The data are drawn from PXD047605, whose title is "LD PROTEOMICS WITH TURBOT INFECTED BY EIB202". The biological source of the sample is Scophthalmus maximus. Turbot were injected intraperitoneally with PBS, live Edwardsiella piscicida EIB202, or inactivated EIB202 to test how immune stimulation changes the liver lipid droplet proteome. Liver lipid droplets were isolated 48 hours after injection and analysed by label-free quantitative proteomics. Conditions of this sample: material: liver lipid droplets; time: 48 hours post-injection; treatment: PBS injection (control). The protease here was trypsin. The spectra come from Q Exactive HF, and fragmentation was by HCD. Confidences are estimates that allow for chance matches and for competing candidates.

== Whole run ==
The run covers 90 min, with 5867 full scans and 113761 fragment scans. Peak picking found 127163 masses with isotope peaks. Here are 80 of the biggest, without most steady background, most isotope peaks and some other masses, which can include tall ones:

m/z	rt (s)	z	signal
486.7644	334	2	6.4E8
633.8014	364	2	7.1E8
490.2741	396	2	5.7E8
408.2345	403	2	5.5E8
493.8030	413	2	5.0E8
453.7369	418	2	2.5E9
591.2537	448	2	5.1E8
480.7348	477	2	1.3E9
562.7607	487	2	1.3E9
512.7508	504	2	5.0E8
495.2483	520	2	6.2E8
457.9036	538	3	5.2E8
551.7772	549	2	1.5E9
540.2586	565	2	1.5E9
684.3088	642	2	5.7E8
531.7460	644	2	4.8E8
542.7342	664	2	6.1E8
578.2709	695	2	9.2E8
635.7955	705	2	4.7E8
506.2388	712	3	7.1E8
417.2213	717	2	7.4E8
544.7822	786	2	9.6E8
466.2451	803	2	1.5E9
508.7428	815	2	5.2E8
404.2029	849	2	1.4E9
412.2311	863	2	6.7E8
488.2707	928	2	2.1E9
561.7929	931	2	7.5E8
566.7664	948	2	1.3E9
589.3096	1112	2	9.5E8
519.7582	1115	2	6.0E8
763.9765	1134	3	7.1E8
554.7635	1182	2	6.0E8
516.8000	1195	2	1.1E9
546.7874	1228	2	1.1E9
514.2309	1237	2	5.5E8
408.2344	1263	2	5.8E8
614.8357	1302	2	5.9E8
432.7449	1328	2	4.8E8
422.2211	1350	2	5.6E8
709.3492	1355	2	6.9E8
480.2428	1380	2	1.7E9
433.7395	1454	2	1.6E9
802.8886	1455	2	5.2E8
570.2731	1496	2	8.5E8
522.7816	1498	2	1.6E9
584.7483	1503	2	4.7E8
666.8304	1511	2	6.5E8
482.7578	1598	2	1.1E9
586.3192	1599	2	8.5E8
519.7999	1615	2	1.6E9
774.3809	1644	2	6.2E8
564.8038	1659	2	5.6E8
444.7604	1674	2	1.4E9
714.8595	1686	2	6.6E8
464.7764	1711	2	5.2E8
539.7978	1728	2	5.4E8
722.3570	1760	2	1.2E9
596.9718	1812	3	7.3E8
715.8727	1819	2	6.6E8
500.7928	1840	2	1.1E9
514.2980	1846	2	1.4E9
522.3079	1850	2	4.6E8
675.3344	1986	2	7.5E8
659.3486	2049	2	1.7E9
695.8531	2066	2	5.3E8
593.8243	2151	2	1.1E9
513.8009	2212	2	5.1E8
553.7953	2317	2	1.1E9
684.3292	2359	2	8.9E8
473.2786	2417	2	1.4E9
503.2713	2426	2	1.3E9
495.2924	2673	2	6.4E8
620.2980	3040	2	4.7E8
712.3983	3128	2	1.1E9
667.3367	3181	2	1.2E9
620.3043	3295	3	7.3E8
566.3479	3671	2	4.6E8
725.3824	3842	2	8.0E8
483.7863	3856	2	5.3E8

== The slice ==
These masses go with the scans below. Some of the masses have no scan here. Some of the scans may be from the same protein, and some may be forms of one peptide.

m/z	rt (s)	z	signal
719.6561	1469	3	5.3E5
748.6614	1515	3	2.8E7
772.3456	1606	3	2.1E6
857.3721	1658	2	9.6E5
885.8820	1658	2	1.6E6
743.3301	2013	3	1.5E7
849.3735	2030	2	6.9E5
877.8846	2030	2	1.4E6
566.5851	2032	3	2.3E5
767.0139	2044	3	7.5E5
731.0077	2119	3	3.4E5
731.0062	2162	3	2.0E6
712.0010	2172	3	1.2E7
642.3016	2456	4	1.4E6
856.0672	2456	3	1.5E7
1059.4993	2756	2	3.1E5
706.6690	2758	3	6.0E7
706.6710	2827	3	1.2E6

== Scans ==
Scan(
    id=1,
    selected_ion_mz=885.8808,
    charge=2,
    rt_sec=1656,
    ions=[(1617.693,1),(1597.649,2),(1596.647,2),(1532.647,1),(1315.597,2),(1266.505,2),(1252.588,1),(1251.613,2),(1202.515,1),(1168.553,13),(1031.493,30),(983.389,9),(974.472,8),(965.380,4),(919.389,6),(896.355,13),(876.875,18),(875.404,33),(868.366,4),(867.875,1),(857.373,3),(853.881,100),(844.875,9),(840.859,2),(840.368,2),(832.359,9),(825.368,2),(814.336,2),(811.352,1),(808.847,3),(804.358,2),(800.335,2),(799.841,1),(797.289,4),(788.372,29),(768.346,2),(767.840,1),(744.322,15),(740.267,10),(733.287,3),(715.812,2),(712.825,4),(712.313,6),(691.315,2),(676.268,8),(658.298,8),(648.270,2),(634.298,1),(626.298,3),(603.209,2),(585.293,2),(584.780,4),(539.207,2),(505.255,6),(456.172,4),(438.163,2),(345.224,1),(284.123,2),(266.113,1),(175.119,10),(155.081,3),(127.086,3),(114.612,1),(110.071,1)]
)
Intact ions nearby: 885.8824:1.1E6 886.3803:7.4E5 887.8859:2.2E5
Annotated peaks: 175.119 -> y1; 345.224 -> y3; 505.255 -> y4; 634.298 -> y5; 691.315 -> y6; 788.372 -> y7; 875.404 -> y8; 974.472 -> y9; 1031.493 -> y10; 1168.553 -> y11; 584.780 -> y11^2+; 1315.597 -> y12; 658.298 -> y12^2+; 715.812 -> y13^2+; 744.322 -> y14^2+; 808.847 -> y15^2+; 857.373 -> y16^2+; 155.081 -> b2; 284.123 -> b3; 456.172 -> b5; 603.209 -> b6; 740.267 -> b7; 797.289 -> b8; 896.355 -> b9; 983.389 -> b10; 1266.505 -> b13; 1596.647 -> b16; 626.298 -> y12-CH4SO^2+; 799.841 -> y15-H2O^2+; 800.335 -> y15-NH3^2+; 825.368 -> y16-CH4SO^2+; 266.113 -> b3-H2O; 438.163 -> b5-H2O; 539.207 -> b6-CH4SO; 676.268 -> b7-CH4SO; 733.287 -> b8-CH4SO; 832.359 -> b9-CH4SO; 919.389 -> b10-CH4SO; 965.380 -> b10-H2O; 1202.515 -> b13-CH4SO; 1532.647 -> b16-CH4SO; 127.086 -> a2; 868.366 -> a9; 853.881 -> prec-CH4SO^2+; 876.875 -> prec-H2O^2+; 110.071 -> immonium H; 1597.649 -> b16 M+1
Match: GPEGDM(+15.99)HGVSPGEC(+57.02)AVR [0.99]

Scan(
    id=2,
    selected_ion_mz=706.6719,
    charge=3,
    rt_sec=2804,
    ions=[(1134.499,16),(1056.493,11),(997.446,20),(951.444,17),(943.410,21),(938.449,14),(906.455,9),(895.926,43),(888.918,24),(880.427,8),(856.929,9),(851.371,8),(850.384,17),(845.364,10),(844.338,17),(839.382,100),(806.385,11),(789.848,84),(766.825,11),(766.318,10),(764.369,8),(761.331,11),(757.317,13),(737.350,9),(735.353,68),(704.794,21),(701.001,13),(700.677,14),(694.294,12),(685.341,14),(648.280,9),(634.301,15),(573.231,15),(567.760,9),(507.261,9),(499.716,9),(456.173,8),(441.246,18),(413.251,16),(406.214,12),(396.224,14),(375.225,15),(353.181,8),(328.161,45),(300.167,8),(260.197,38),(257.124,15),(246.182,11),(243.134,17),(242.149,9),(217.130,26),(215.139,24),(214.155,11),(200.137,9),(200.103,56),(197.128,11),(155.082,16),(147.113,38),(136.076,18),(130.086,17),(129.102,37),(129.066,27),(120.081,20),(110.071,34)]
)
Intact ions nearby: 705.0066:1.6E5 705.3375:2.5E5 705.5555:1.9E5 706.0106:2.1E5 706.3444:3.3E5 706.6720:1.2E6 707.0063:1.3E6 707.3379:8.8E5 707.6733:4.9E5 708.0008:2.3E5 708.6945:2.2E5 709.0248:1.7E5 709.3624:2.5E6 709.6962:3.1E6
Annotated peaks: 147.113 -> y1; 246.182 -> y2; 406.214 -> y3; 507.261 -> y4; 735.353 -> y6; 850.384 -> y7; 997.446 -> y8; 1134.499 -> y9; 567.760 -> y9^2+; 704.794 -> y11^2+; 761.331 -> y12^2+; 789.848 -> y13^2+; 839.382 -> y14^2+; 895.926 -> y15^2+; 129.066 -> b2; 200.103 -> b3; 328.161 -> b4; 441.246 -> b5; 806.385 -> b15^2+; 129.102 -> y1-H2O; 130.086 -> y1-NH3; 951.444 -> y16-NH3^2+; 300.167 -> a4; 413.251 -> a5; 701.001 -> prec-NH3^3+; 214.155 -> int(QI-CO); 242.149 -> int(QI); 257.124 -> int(GAQ); 110.071 -> immonium H; 120.081 -> immonium F
Match: AGAQIVGINC(+57.02)HFDPMTC(+57.02)VK [0.99]

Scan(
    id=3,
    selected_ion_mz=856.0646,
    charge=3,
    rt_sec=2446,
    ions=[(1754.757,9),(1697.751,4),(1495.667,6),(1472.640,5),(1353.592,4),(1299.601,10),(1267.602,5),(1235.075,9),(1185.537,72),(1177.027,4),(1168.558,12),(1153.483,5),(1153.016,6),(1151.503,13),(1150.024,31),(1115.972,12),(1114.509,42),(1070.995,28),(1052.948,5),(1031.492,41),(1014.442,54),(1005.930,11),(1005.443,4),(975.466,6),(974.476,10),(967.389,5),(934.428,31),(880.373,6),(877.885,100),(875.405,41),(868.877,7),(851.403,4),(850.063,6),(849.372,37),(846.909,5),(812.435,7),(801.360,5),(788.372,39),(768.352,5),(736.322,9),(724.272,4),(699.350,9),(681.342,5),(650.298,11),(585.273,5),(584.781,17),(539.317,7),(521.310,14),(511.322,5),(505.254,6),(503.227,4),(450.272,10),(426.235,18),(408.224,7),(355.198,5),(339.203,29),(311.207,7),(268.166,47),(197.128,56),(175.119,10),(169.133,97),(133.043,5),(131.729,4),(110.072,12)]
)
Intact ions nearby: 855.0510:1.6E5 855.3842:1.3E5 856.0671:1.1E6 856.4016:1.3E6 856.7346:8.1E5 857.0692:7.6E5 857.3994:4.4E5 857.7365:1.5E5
Relative to scan 1, this peptide measures about 795.42 Da heavier. Recurring here: scan 1's y1, y4, y7, y8, y9, y10, y11 and y11^2+.
Annotated peaks: 175.119 -> y1; 505.254 -> y4; 788.372 -> y7; 875.405 -> y8; 974.476 -> y9; 1031.492 -> y10; 1168.558 -> y11; 584.781 -> y11^2+; 1299.601 -> y12; 650.298 -> y12^2+; 736.322 -> y14^2+; 1697.751 -> y16; 849.372 -> y16^2+; 1754.757 -> y17; 877.885 -> y17^2+; 934.428 -> y18^2+; 1014.442 -> y19^2+; 1070.995 -> y20^2+; 1114.509 -> y21^2+; 1150.024 -> y22^2+; 1185.537 -> y23^2+; 1235.075 -> y24^2+; 197.128 -> b2; 268.166 -> b3; 339.203 -> b4; 426.235 -> b5; 539.317 -> b6; 699.350 -> b7; 812.435 -> b8; 1267.602 -> b13; 768.352 -> b15^2+; 868.877 -> y17-H2O^2+; 1005.443 -> y19-H2O^2+; 1005.930 -> y19-NH3^2+; 1177.027 -> y23-NH3^2+; 408.224 -> b5-H2O; 521.310 -> b6-H2O; 681.342 -> b7-H2O; 169.133 -> a2; 311.207 -> a4; 511.322 -> a6; 850.063 -> prec-H2O^3+; 110.072 -> immonium H; 133.043 -> immonium C(cam)
Match: PVAASLC(+57.02)IGPEGDMHGVSPGEC(+57.02)AVR [0.99]

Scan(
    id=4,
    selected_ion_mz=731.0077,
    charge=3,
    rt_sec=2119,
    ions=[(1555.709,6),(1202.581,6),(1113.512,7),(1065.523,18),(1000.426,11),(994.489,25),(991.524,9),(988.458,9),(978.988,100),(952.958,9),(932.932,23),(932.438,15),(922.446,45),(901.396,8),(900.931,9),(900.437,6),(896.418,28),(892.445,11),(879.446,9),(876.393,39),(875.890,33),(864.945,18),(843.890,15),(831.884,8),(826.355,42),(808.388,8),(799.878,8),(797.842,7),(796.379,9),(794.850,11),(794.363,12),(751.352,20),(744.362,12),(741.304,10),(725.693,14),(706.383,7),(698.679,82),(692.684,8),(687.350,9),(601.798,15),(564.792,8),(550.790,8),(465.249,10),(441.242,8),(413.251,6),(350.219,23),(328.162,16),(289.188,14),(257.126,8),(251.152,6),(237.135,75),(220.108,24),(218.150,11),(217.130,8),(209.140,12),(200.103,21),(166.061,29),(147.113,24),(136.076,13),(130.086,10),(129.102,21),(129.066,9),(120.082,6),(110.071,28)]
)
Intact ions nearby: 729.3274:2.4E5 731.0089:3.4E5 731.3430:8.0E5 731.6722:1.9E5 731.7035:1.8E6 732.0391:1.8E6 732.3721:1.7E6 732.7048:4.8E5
Compared with scan 2, the neutral mass is about 73.01 Da heavier. Recurring here: scan 2's b2, b3, b4, b5 and y1. Shifted by that mass, divided by the ion's charge: scan 2's y11^2+ to 741.304, y12^2+ to 797.842, y13^2+ to 826.355, y14^2+ to 875.890, y15^2+ to 932.438.
Annotated peaks: 147.113 -> y1; 751.352 -> y6; 741.304 -> y11^2+; 797.842 -> y12^2+; 826.355 -> y13^2+; 875.890 -> y14^2+; 932.438 -> y15^2+; 129.066 -> b2; 200.103 -> b3; 328.162 -> b4; 441.242 -> b5; 129.102 -> y1-H2O; 130.086 -> y1-NH3; 687.350 -> y6-CH4SO; 843.890 -> y14-CH4SO^2+; 900.437 -> y15-CH4SO^2+; 413.251 -> a5; 257.126 -> int(GAQ); 110.071 -> immonium H; 120.082 -> immonium F; 876.393 -> y14^2+ M+1; 900.931 -> y15-CH4SO^2+ M+1; 932.932 -> y15^2+ M+1
Match: AGAQIVGINC(+57.02)H(+57.02)FDPM(+15.99)TC(+57.02)VK [0.60]; alternatively AGAQIVGINC(+57.02)HFD(+57.02)PM(+15.99)TC(+57.02)VK [0.10]
Too few site-determining ions to place the modification firmly.

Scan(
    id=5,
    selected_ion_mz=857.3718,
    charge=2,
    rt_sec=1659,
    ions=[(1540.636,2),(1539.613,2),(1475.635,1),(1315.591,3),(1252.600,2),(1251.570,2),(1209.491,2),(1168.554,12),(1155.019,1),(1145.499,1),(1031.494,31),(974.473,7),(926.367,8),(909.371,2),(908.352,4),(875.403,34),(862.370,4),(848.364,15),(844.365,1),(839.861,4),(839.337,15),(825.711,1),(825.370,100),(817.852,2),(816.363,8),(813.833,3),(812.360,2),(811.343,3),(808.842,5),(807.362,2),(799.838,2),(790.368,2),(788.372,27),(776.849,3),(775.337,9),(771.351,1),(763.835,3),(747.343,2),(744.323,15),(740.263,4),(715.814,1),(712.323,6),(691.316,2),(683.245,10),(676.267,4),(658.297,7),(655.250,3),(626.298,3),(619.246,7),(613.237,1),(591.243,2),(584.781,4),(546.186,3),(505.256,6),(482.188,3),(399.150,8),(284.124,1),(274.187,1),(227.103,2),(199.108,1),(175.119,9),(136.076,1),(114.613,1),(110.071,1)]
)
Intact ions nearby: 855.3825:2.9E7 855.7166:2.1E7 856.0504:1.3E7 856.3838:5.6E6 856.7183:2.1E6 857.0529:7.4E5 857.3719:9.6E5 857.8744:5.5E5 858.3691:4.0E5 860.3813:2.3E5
Compared with scan 1, this peptide measures about 57.02 Da lighter. The two peak together, so the shorter may have broken off the longer in the ion source. The peaks in common include scan 1's y10, y11, y11^2+, y12, y12^2+, y13^2+, y14^2+ and y15^2+. Moved by the same mass: that scan's b3 to 227.103 (b2 here), b5 to 399.150 (b4 here), b6 to 546.186 (b5 here), b7 to 683.245 (b6 here), b8 to 740.263 (b7 here).
Annotated peaks: 175.119 -> y1; 274.187 -> y2; 505.256 -> y4; 691.316 -> y6; 788.372 -> y7; 875.403 -> y8; 974.473 -> y9; 1031.494 -> y10; 1168.554 -> y11; 584.781 -> y11^2+; 1315.591 -> y12; 658.297 -> y12^2+; 715.814 -> y13^2+; 744.323 -> y14^2+; 808.842 -> y15^2+; 227.103 -> b2; 284.124 -> b3; 399.150 -> b4; 546.186 -> b5; 683.245 -> b6; 740.263 -> b7; 839.337 -> b8; 926.367 -> b9; 1209.491 -> b12; 1539.613 -> b15; 771.351 -> y7-NH3; 626.298 -> y12-CH4SO^2+; 712.323 -> y14-CH4SO^2+; 776.849 -> y15-CH4SO^2+; 799.838 -> y15-H2O^2+; 482.188 -> b5-CH4SO; 619.246 -> b6-CH4SO; 676.267 -> b7-CH4SO; 775.337 -> b8-CH4SO; 862.370 -> b9-CH4SO; 908.352 -> b9-H2O; 199.108 -> a2; 655.250 -> a6; 811.343 -> a8; 825.370 -> prec-CH4SO^2+; 848.364 -> prec-H2O^2+; 110.071 -> immonium H
Match: PEGDM(+15.99)HGVSPGEC(+57.02)AVR [0.99]

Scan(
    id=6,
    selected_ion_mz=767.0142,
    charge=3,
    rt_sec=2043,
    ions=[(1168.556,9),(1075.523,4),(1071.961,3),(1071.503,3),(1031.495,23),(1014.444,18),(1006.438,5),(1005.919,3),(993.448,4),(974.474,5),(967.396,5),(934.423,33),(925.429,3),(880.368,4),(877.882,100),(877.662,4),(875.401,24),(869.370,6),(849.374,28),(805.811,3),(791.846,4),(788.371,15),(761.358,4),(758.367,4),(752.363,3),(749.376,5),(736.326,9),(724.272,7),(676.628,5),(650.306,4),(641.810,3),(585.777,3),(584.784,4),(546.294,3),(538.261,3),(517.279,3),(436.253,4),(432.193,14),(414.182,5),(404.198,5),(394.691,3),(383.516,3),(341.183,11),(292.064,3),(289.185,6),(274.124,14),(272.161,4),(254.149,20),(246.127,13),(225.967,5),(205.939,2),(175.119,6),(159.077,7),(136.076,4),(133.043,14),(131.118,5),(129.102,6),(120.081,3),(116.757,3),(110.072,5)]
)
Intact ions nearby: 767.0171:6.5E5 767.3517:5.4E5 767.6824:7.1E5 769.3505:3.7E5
Compared with scan 3, this peptide measures about 267.15 Da lighter. The peaks in common include scan 3's y11, y11^2+, y12^2+, y14^2+, y16^2+, y17^2+, y18^2+ and y19^2+. Shifted by that mass: scan 3's b6 to 272.161 (b3 here), b7 to 432.193 (b4 here).
Annotated peaks: 175.119 -> y1; 788.371 -> y7; 394.691 -> y7^2+; 875.401 -> y8; 974.474 -> y9; 1031.495 -> y10; 1168.556 -> y11; 584.784 -> y11^2+; 650.306 -> y12^2+; 736.326 -> y14^2+; 849.374 -> y16^2+; 877.882 -> y17^2+; 934.423 -> y18^2+; 1014.444 -> y19^2+; 676.628 -> y19^3+; 159.077 -> b2; 272.161 -> b3; 432.193 -> b4; 791.846 -> y15-H2O^2+; 869.370 -> y17-NH3^2+; 925.429 -> y18-H2O^2+; 1005.919 -> y19-NH3^2+; 254.149 -> b3-H2O; 414.182 -> b4-H2O; 404.198 -> a4; 246.127 -> int(LC(+57.02)-CO); 274.124 -> int(LC(+57.02)); 341.183 -> int(GVSP); 110.072 -> immonium H; 133.043 -> immonium C(cam)
Match: ASLC(+57.02)IGPEGDMHGVSPGEC(+57.02)AVR [0.99]

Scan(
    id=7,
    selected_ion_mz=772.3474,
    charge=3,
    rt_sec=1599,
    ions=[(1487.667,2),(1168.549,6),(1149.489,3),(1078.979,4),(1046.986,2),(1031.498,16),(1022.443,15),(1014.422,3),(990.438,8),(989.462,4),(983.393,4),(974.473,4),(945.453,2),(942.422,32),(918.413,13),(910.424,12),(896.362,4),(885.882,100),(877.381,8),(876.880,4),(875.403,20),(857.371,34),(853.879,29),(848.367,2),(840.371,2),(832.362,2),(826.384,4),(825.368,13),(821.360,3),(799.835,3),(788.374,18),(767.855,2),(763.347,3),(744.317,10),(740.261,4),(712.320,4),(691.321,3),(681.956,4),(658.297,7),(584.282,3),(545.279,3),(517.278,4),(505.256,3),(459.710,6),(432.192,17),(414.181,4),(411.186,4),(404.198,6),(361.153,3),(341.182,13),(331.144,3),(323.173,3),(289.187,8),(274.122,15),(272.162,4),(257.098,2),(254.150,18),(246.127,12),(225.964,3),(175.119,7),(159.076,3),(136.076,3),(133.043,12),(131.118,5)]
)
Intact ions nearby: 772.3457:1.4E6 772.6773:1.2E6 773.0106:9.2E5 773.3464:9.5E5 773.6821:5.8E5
Against scan 6, this peptide measures about 16.00 Da heavier. The peaks in common include that scan's b3, b4, y1, y7, y8, y9, y10 and y11. Shifted by that mass, divided by the ion's charge: scan 6's y12^2+ to 658.297, y14^2+ to 744.317, y16^2+ to 857.371, y17^2+ to 885.882, y18^2+ to 942.422.
Annotated peaks: 175.119 -> y1; 505.256 -> y4; 691.321 -> y6; 788.374 -> y7; 875.403 -> y8; 974.473 -> y9; 1031.498 -> y10; 1168.549 -> y11; 658.297 -> y12^2+; 744.317 -> y14^2+; 857.371 -> y16^2+; 885.882 -> y17^2+; 942.422 -> y18^2+; 1022.443 -> y19^2+; 1078.979 -> y20^2+; 159.076 -> b2; 272.162 -> b3; 432.192 -> b4; 545.279 -> b5; 712.320 -> y14-CH4SO^2+; 799.835 -> y15-H2O^2+; 825.368 -> y16-CH4SO^2+; 848.367 -> y16-H2O^2+; 853.879 -> y17-CH4SO^2+; 876.880 -> y17-H2O^2+; 910.424 -> y18-CH4SO^2+; 990.438 -> y19-CH4SO^2+; 1046.986 -> y20-CH4SO^2+; 254.150 -> b3-H2O; 414.181 -> b4-H2O; 584.282 -> b6-H2O; 832.362 -> b17-H2O^2+; 404.198 -> a4; 517.278 -> a5; 246.127 -> int(LC(+57.02)-CO); 274.122 -> int(LC(+57.02)); 331.144 -> int(C(+57.02)IG); 341.182 -> int(GVSP); 361.153 -> int(SLC(+57.02)); 133.043 -> immonium C(cam); 877.381 -> y17-H2O^2+ M+1
Match: ASLC(+57.02)IGPEGDM(+15.99)HGVSPGEC(+57.02)AVR [0.99]

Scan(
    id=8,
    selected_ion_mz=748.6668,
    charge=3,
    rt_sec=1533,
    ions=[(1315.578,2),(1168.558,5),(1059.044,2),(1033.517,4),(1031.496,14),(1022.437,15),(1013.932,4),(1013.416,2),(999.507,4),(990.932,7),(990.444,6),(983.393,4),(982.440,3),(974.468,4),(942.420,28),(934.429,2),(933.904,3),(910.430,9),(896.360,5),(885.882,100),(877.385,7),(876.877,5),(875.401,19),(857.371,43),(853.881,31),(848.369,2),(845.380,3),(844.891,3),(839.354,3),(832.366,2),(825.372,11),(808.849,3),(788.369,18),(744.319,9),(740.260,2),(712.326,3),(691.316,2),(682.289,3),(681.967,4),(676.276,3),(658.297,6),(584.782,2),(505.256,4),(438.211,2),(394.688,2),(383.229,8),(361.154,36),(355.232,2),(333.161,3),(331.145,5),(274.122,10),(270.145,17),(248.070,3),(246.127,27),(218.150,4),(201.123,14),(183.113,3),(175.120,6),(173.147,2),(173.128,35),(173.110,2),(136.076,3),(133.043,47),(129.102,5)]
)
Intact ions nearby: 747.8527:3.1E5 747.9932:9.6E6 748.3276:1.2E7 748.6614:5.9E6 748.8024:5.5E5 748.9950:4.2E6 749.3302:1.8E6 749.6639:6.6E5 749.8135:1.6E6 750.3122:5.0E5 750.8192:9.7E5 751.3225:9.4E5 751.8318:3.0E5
Relative to scan 7, this peptide measures about 71.04 Da lighter. Shared peaks include scan 7's y10, y11, y12^2+, y14^2+, y16^2+, y17^2+, y18^2+ and y19^2+. Shifted by that mass: that scan's b3 to 201.123 (b2 here), b4 to 361.154 (b3 here).
Annotated peaks: 175.120 -> y1; 505.256 -> y4; 691.316 -> y6; 788.369 -> y7; 394.688 -> y7^2+; 875.401 -> y8; 438.211 -> y8^2+; 974.468 -> y9; 1031.496 -> y10; 1168.558 -> y11; 584.782 -> y11^2+; 1315.578 -> y12; 658.297 -> y12^2+; 744.319 -> y14^2+; 808.849 -> y15^2+; 857.371 -> y16^2+; 885.882 -> y17^2+; 942.420 -> y18^2+; 1022.437 -> y19^2+; 201.123 -> b2; 361.154 -> b3; 712.326 -> y14-CH4SO^2+; 825.372 -> y16-CH4SO^2+; 848.369 -> y16-H2O^2+; 853.881 -> y17-CH4SO^2+; 876.877 -> y17-H2O^2+; 933.904 -> y18-NH3^2+; 990.444 -> y19-CH4SO^2+; 1013.416 -> y19-H2O^2+; 1013.932 -> y19-NH3^2+; 183.113 -> b2-H2O; 173.128 -> a2; 333.161 -> a3; 246.127 -> int(LC(+57.02)-CO); 274.122 -> int(LC(+57.02)); 331.145 -> int(C(+57.02)IG); 133.043 -> immonium C(cam); 877.385 -> y17-H2O^2+ M+1
Match: SLC(+57.02)IGPEGDM(+15.99)HGVSPGEC(+57.02)AVR [0.99]

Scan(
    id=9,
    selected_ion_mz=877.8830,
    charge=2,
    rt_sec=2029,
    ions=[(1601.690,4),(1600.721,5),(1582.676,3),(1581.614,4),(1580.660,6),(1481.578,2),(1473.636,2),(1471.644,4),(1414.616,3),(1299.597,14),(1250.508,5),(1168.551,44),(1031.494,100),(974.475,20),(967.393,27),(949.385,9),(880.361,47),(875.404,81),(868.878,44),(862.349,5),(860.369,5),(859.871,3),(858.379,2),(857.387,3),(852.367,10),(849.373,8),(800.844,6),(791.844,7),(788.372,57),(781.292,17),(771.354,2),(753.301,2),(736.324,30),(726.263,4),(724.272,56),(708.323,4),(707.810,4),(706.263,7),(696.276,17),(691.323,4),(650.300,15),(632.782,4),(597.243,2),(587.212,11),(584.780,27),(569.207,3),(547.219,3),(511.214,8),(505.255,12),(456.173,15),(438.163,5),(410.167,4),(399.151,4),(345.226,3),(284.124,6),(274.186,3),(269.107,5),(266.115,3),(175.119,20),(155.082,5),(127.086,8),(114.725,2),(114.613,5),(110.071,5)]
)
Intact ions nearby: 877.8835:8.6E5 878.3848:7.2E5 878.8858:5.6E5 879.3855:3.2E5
Relative to scan 1, this peptide measures about 16.00 Da lighter. Shared peaks include that scan's y4, y6, y7, y8, y9, y10, y11 and y11^2+. Moved by the same mass: that scan's b6 to 587.212, b7 to 724.272, b8 to 781.292, b9 to 880.361, b10 to 967.393.
Annotated peaks: 175.119 -> y1; 274.186 -> y2; 345.226 -> y3; 505.255 -> y4; 691.323 -> y6; 788.372 -> y7; 875.404 -> y8; 974.475 -> y9; 1031.494 -> y10; 1168.551 -> y11; 584.780 -> y11^2+; 1299.597 -> y12; 650.300 -> y12^2+; 1414.616 -> y13; 707.810 -> y13^2+; 1471.644 -> y14; 736.324 -> y14^2+; 800.844 -> y15^2+; 849.373 -> y16^2+; 155.082 -> b2; 284.124 -> b3; 456.173 -> b5; 587.212 -> b6; 724.272 -> b7; 781.292 -> b8; 880.361 -> b9; 967.393 -> b10; 1250.508 -> b13; 1481.578 -> b15; 1580.660 -> b16; 857.387 -> y8-H2O; 858.379 -> y8-NH3; 1582.676 -> y15-H2O; 791.844 -> y15-H2O^2+; 266.115 -> b3-H2O; 438.163 -> b5-H2O; 569.207 -> b6-H2O; 706.263 -> b7-H2O; 862.349 -> b9-H2O; 949.385 -> b10-H2O; 127.086 -> a2; 696.276 -> a7; 753.301 -> a8; 852.367 -> a9; 868.878 -> prec-H2O^2+; 269.107 -> int(MH); 399.151 -> int(PEGD); 110.071 -> immonium H
Match: GPEGDMHGVSPGEC(+57.02)AVR [0.99]

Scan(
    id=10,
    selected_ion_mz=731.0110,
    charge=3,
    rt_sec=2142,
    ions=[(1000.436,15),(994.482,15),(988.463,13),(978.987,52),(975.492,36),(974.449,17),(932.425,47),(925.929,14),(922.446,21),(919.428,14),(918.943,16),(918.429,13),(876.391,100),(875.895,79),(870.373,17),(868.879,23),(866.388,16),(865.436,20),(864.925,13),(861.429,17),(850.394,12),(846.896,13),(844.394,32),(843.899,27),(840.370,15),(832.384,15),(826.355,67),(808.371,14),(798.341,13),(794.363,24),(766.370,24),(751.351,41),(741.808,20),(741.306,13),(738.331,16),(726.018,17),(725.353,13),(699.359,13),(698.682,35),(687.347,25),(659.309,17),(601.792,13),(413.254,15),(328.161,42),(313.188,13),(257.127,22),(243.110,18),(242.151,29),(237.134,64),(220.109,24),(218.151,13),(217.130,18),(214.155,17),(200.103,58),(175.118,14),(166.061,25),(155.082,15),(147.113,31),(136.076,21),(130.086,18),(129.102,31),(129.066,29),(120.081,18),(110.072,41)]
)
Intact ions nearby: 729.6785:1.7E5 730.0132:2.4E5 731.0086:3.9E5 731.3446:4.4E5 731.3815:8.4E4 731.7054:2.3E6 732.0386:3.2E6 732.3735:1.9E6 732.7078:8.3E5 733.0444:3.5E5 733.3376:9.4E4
Compared with scan 2, this peptide measures about 73.02 Da heavier. Shared peaks include that scan's b2, b3, b4 and y1. Shifted by that mass, divided by the ion's charge: that scan's y11^2+ to 741.306, y13^2+ to 826.355, y14^2+ to 875.895, y15^2+ to 932.425.
Annotated peaks: 147.113 -> y1; 751.351 -> y6; 866.388 -> y7; 741.306 -> y11^2+; 826.355 -> y13^2+; 875.895 -> y14^2+; 932.425 -> y15^2+; 129.066 -> b2; 200.103 -> b3; 328.161 -> b4; 129.102 -> y1-H2O; 130.086 -> y1-NH3; 687.347 -> y6-CH4SO; 794.363 -> y13-CH4SO^2+; 257.127 -> int(GAQ); 313.188 -> int(AQI); 110.072 -> immonium H; 120.081 -> immonium F; 741.808 -> y11^2+ M+1; 876.391 -> y14^2+ M+1
Match: AGAQIVGINC(+57.02)H(+57.02)FDPM(+15.99)TC(+57.02)VK [0.70]

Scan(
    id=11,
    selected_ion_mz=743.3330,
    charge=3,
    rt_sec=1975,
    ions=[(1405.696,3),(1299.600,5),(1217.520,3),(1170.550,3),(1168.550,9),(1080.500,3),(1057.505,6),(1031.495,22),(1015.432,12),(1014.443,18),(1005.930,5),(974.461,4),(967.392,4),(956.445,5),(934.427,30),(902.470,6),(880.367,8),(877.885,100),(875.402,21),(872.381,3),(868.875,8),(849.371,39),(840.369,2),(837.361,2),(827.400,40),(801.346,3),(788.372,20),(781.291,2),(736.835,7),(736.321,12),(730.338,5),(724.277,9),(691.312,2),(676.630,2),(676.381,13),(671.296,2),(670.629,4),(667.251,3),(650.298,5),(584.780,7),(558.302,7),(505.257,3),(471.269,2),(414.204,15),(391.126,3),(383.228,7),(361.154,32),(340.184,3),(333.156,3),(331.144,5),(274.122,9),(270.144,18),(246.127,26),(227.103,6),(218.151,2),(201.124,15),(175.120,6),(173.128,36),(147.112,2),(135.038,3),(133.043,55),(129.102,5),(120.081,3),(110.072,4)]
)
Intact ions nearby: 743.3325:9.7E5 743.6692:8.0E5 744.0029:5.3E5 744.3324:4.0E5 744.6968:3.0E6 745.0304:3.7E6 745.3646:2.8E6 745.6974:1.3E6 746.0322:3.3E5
Against scan 8, this peptide measures about 16.00 Da lighter. Shared peaks include that scan's y4, y6, y7, y8, y9, y10, y11 and y11^2+. Shifted by that mass, divided by the ion's charge: that scan's y12 to 1299.600, y12^2+ to 650.298, y14^2+ to 736.321, y16^2+ to 849.371, y17^2+ to 877.885.
Annotated peaks: 175.120 -> y1; 505.257 -> y4; 691.312 -> y6; 788.372 -> y7; 875.402 -> y8; 974.461 -> y9; 1031.495 -> y10; 1168.550 -> y11; 584.780 -> y11^2+; 1299.600 -> y12; 650.298 -> y12^2+; 736.321 -> y14^2+; 849.371 -> y16^2+; 877.885 -> y17^2+; 934.427 -> y18^2+; 1014.443 -> y19^2+; 676.630 -> y19^3+; 201.124 -> b2; 361.154 -> b3; 956.445 -> y9-H2O; 840.369 -> y16-H2O^2+; 868.875 -> y17-H2O^2+; 1005.930 -> y19-NH3^2+; 173.128 -> a2; 333.156 -> a3; 227.103 -> int(PE); 246.127 -> int(LC(+57.02)-CO); 274.122 -> int(LC(+57.02)); 331.144 -> int(C(+57.02)IG); 667.251 -> int(PEGDMH); 110.072 -> immonium H; 133.043 -> immonium C(cam)
Match: SLC(+57.02)IGPEGDMHGVSPGEC(+57.02)AVR [0.99]

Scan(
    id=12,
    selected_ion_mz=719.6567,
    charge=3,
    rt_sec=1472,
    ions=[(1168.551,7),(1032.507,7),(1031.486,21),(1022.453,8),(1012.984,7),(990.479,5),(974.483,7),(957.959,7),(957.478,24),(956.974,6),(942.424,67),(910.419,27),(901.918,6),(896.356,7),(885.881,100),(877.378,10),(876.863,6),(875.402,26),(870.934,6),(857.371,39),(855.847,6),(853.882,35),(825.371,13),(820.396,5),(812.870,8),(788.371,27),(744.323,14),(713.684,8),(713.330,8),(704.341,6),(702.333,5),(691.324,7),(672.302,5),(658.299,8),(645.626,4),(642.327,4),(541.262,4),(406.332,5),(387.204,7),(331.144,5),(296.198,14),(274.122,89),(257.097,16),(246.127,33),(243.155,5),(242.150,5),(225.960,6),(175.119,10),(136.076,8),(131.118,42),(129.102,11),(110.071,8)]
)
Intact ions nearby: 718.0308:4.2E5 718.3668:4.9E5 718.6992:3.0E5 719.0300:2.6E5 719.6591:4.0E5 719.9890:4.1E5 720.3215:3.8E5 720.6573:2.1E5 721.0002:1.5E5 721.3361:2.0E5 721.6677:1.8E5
Relative to scan 8, this peptide measures about 87.03 Da lighter. Recurring here: that scan's y10, y11, y12^2+, y14^2+, y16^2+, y17^2+, y18^2+ and y19^2+. Shifted by that mass: scan 8's b3 to 274.122 (b2 here).
Annotated peaks: 175.119 -> y1; 691.324 -> y6; 788.371 -> y7; 875.402 -> y8; 974.483 -> y9; 1031.486 -> y10; 1168.551 -> y11; 658.299 -> y12^2+; 744.323 -> y14^2+; 857.371 -> y16^2+; 885.881 -> y17^2+; 942.424 -> y18^2+; 1022.453 -> y19^2+; 274.122 -> b2; 387.204 -> b3; 825.371 -> y16-CH4SO^2+; 853.882 -> y17-CH4SO^2+; 877.378 -> y17-NH3^2+; 910.419 -> y18-CH4SO^2+; 246.127 -> a2; 331.144 -> int(C(+57.02)IG); 110.071 -> immonium H
Match: LC(+57.02)IGPEGDM(+15.99)HGVSPGEC(+57.02)AVR [0.99]

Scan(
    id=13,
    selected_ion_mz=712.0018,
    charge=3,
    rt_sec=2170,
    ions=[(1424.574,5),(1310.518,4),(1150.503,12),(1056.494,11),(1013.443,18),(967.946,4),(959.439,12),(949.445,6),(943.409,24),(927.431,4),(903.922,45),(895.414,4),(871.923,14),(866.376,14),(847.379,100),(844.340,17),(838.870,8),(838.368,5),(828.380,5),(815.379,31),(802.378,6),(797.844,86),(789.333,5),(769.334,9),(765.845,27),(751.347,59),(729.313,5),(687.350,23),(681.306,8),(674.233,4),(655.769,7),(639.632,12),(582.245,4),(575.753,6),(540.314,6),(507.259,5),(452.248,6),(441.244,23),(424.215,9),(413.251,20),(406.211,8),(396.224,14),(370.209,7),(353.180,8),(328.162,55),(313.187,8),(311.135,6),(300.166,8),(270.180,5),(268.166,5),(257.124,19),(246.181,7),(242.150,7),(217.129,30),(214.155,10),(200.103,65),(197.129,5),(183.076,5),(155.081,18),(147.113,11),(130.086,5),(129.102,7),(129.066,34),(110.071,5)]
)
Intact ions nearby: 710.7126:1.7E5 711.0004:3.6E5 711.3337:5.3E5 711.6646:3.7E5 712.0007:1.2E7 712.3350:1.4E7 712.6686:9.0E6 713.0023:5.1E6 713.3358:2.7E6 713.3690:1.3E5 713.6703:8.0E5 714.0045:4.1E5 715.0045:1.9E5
Against scan 2, the neutral mass is about 15.99 Da heavier. Shared peaks include scan 2's b2, b3, b4, b5, y1, y2, y3 and y4. Shifted by that mass, divided by the ion's charge: scan 2's y6 to 751.347, y7 to 866.376, y8 to 1013.443, y9 to 1150.503, y9^2+ to 575.753.
Annotated peaks: 147.113 -> y1; 246.181 -> y2; 406.211 -> y3; 507.259 -> y4; 751.347 -> y6; 866.376 -> y7; 1013.443 -> y8; 1150.503 -> y9; 575.753 -> y9^2+; 655.769 -> y10^2+; 1424.574 -> y11; 769.334 -> y12^2+; 797.844 -> y13^2+; 847.379 -> y14^2+; 903.922 -> y15^2+; 967.946 -> y16^2+; 129.066 -> b2; 200.103 -> b3; 328.162 -> b4; 441.244 -> b5; 540.314 -> b6; 129.102 -> y1-H2O; 130.086 -> y1-NH3; 687.350 -> y6-CH4SO; 802.378 -> y7-CH4SO; 949.445 -> y8-CH4SO; 765.845 -> y13-CH4SO^2+; 789.333 -> y13-NH3^2+; 815.379 -> y14-CH4SO^2+; 838.368 -> y14-H2O^2+; 838.870 -> y14-NH3^2+; 871.923 -> y15-CH4SO^2+; 895.414 -> y15-NH3^2+; 959.439 -> y16-NH3^2+; 311.135 -> b4-NH3; 424.215 -> b5-NH3; 300.166 -> a4; 413.251 -> a5; 214.155 -> int(QI-CO); 242.150 -> int(QI); 257.124 -> int(GAQ); 270.180 -> int(IVG); 313.187 -> int(AQI); 370.209 -> int(GAQI); 110.071 -> immonium H
Match: AGAQIVGINC(+57.02)HFDPM(+15.99)TC(+57.02)VK [0.99]

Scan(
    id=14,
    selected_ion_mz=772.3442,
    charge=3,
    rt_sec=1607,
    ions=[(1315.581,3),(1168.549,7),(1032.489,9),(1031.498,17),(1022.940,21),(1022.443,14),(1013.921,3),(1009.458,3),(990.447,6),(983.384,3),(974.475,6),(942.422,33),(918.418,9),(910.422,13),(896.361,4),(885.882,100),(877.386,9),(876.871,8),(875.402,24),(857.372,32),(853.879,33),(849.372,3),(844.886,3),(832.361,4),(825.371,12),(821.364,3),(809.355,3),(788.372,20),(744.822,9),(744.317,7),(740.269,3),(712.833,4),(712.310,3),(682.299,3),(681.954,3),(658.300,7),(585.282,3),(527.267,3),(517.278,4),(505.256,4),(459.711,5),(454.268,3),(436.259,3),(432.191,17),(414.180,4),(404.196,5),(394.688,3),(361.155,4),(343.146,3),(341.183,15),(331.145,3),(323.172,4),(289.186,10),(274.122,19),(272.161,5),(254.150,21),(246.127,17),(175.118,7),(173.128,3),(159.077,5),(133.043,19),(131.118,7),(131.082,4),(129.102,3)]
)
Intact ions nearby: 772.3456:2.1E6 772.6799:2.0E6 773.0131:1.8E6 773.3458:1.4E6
Same precursor as scan 7 and at about the same time. Shared peaks include that scan's y10, y11, y12^2+, y14^2+, y16^2+, y17^2+, y18^2+ and y19^2+.
Annotated peaks: 175.118 -> y1; 505.256 -> y4; 788.372 -> y7; 394.688 -> y7^2+; 875.402 -> y8; 974.475 -> y9; 1031.498 -> y10; 1168.549 -> y11; 1315.581 -> y12; 658.300 -> y12^2+; 744.317 -> y14^2+; 857.372 -> y16^2+; 885.882 -> y17^2+; 942.422 -> y18^2+; 1022.443 -> y19^2+; 159.077 -> b2; 272.161 -> b3; 432.191 -> b4; 825.371 -> y16-CH4SO^2+; 853.879 -> y17-CH4SO^2+; 876.871 -> y17-H2O^2+; 910.422 -> y18-CH4SO^2+; 1013.921 -> y19-NH3^2+; 254.150 -> b3-H2O; 414.180 -> b4-H2O; 527.267 -> b5-H2O; 832.361 -> b17-H2O^2+; 131.082 -> a2; 404.196 -> a4; 246.127 -> int(LC(+57.02)-CO); 274.122 -> int(LC(+57.02)); 331.145 -> int(C(+57.02)IG); 341.183 -> int(GVSP); 343.146 -> int(SLC(+57.02)-H2O); 361.155 -> int(SLC(+57.02)); 133.043 -> immonium C(cam); 744.822 -> y14^2+ M+1; 1022.940 -> y19^2+ M+1
Match: ASLC(+57.02)IGPEGDM(+15.99)HGVSPGEC(+57.02)AVR [0.99]

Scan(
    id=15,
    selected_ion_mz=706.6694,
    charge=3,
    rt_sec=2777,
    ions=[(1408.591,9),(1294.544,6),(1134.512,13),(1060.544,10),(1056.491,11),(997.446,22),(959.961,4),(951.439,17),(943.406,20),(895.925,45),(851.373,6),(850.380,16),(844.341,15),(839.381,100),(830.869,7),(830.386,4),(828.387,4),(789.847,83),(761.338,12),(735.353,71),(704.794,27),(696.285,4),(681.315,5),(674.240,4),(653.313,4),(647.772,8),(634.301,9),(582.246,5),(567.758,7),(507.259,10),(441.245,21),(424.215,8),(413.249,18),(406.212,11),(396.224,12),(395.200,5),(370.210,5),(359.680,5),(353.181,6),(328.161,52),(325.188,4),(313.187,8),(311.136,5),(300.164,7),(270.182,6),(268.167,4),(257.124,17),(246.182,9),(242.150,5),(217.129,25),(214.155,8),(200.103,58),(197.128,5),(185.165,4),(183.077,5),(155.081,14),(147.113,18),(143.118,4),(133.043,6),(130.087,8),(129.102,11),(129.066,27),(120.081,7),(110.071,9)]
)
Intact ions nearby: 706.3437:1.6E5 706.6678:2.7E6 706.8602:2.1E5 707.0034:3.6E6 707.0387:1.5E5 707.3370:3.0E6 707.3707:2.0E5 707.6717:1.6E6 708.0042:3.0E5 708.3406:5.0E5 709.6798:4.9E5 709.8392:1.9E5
Same precursor as scan 2 and at about the same time. Shared peaks include scan 2's y8, y9, y9^2+, y11^2+, y12^2+, y13^2+, y14^2+ and y15^2+.
Annotated peaks: 147.113 -> y1; 246.182 -> y2; 406.212 -> y3; 507.259 -> y4; 735.353 -> y6; 850.380 -> y7; 997.446 -> y8; 1134.512 -> y9; 567.758 -> y9^2+; 1294.544 -> y10; 647.772 -> y10^2+; 1408.591 -> y11; 704.794 -> y11^2+; 761.338 -> y12^2+; 789.847 -> y13^2+; 839.381 -> y14^2+; 895.925 -> y15^2+; 959.961 -> y16^2+; 129.066 -> b2; 200.103 -> b3; 328.161 -> b4; 441.245 -> b5; 129.102 -> y1-H2O; 130.087 -> y1-NH3; 696.285 -> y11-NH3^2+; 830.869 -> y14-NH3^2+; 951.439 -> y16-NH3^2+; 311.136 -> b4-NH3; 424.215 -> b5-NH3; 413.249 -> a5; 214.155 -> int(QI-CO); 242.150 -> int(QI); 257.124 -> int(GAQ); 270.182 -> int(IVG); 313.187 -> int(AQI); 370.210 -> int(GAQI); 110.071 -> immonium H; 120.081 -> immonium F; 133.043 -> immonium C(cam)
Match: AGAQIVGINC(+57.02)HFDPMTC(+57.02)VK [0.99]

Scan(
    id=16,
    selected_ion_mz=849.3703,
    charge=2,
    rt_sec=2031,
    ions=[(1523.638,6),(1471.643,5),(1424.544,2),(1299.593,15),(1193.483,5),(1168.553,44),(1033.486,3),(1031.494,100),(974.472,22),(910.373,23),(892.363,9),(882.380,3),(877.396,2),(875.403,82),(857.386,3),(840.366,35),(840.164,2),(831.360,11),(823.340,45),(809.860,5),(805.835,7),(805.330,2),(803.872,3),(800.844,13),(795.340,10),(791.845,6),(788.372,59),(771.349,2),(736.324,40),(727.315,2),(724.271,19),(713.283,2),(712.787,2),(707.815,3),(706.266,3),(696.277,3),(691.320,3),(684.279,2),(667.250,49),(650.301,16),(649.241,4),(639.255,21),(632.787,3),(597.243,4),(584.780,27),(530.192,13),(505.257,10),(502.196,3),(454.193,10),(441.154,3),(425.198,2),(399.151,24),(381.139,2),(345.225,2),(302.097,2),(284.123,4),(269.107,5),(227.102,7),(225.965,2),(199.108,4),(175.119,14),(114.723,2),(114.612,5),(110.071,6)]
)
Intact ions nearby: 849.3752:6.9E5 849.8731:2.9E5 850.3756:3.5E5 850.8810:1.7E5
Relative to scan 5, the neutral mass is about 16.00 Da lighter. Shared peaks include that scan's y4, y6, y7, y8, y9, y10, y11 and y11^2+. Moved by the same mass: that scan's b5 to 530.192, b6 to 667.250, b7 to 724.271, b8 to 823.340, b9 to 910.373.
Annotated peaks: 175.119 -> y1; 345.225 -> y3; 505.257 -> y4; 691.320 -> y6; 788.372 -> y7; 875.403 -> y8; 974.472 -> y9; 1031.494 -> y10; 1168.553 -> y11; 584.780 -> y11^2+; 1299.593 -> y12; 650.301 -> y12^2+; 707.815 -> y13^2+; 1471.643 -> y14; 736.324 -> y14^2+; 800.844 -> y15^2+; 227.102 -> b2; 284.123 -> b3; 399.151 -> b4; 530.192 -> b5; 667.250 -> b6; 724.271 -> b7; 823.340 -> b8; 910.373 -> b9; 1193.483 -> b12; 597.243 -> b12^2+; 712.787 -> b14^2+; 1523.638 -> b15; 771.349 -> y7-NH3; 857.386 -> y8-H2O; 727.315 -> y14-H2O^2+; 791.845 -> y15-H2O^2+; 381.139 -> b4-H2O; 649.241 -> b6-H2O; 706.266 -> b7-H2O; 805.330 -> b8-H2O; 892.363 -> b9-H2O; 199.108 -> a2; 502.196 -> a5; 639.255 -> a6; 696.277 -> a7; 795.340 -> a8; 882.380 -> a9; 840.366 -> prec-H2O^2+; 269.107 -> int(MH); 302.097 -> int(EGD); 425.198 -> int(MHGV); 441.154 -> int(GDMH); 110.071 -> immonium H; 713.283 -> b14^2+ M+1
Match: PEGDMHGVSPGEC(+57.02)AVR [0.99]

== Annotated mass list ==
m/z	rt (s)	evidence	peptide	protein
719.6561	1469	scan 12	LC(+57.02)IGPEGDM(+15.99)HGVSPGEC(+57.02)AVR	Hcy-binding domain-containing protein (A0A6A4SN23)
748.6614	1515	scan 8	SLC(+57.02)IGPEGDM(+15.99)HGVSPGEC(+57.02)AVR	Hcy-binding domain-containing protein (A0A6A4SN23)
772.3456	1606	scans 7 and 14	ASLC(+57.02)IGPEGDM(+15.99)HGVSPGEC(+57.02)AVR	Hcy-binding domain-containing protein (A0A6A4SN23)
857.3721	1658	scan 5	PEGDM(+15.99)HGVSPGEC(+57.02)AVR	Hcy-binding domain-containing protein (A0A6A4SN23)
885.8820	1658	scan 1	GPEGDM(+15.99)HGVSPGEC(+57.02)AVR	Hcy-binding domain-containing protein (A0A6A4SN23)
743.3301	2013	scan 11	SLC(+57.02)IGPEGDMHGVSPGEC(+57.02)AVR	Hcy-binding domain-containing protein (A0A6A4SN23)
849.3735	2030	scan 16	PEGDMHGVSPGEC(+57.02)AVR	Hcy-binding domain-containing protein (A0A6A4SN23)
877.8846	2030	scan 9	GPEGDMHGVSPGEC(+57.02)AVR	Hcy-binding domain-containing protein (A0A6A4SN23)
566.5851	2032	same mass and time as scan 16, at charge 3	PEGDMHGVSPGEC(+57.02)AVR	Hcy-binding domain-containing protein (A0A6A4SN23)
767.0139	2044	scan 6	ASLC(+57.02)IGPEGDMHGVSPGEC(+57.02)AVR	Hcy-binding domain-containing protein (A0A6A4SN23)
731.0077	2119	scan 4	AGAQIVGINC(+57.02)H(+57.02)FDPM(+15.99)TC(+57.02)VK (uncertain)	Hcy-binding domain-containing protein (A0A6A4SN23), if the peptide is right
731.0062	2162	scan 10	AGAQIVGINC(+57.02)H(+57.02)FDPM(+15.99)TC(+57.02)VK (uncertain)	Hcy-binding domain-containing protein (A0A6A4SN23), if the peptide is right
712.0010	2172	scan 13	AGAQIVGINC(+57.02)HFDPM(+15.99)TC(+57.02)VK	Hcy-binding domain-containing protein (A0A6A4SN23)
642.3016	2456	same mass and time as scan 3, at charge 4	PVAASLC(+57.02)IGPEGDMHGVSPGEC(+57.02)AVR	Hcy-binding domain-containing protein (A0A6A4SN23)
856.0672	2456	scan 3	PVAASLC(+57.02)IGPEGDMHGVSPGEC(+57.02)AVR	Hcy-binding domain-containing protein (A0A6A4SN23)
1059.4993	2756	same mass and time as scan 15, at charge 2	AGAQIVGINC(+57.02)HFDPMTC(+57.02)VK	Hcy-binding domain-containing protein (A0A6A4SN23)
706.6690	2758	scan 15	AGAQIVGINC(+57.02)HFDPMTC(+57.02)VK	Hcy-binding domain-containing protein (A0A6A4SN23)
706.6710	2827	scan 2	AGAQIVGINC(+57.02)HFDPMTC(+57.02)VK	Hcy-binding domain-containing protein (A0A6A4SN23)

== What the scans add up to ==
- Scans 1, 2, 3, 5, 6, 7, 8, 9, 11, 12, 13, 14, 15 and 16: 7 peptides of Hcy-binding domain-containing protein (F2P81_014125, A0A6A4SN23). These scans cover residues 214-238 and 242-260 of its 442 residues. Scans 4 and 10 may belong here too.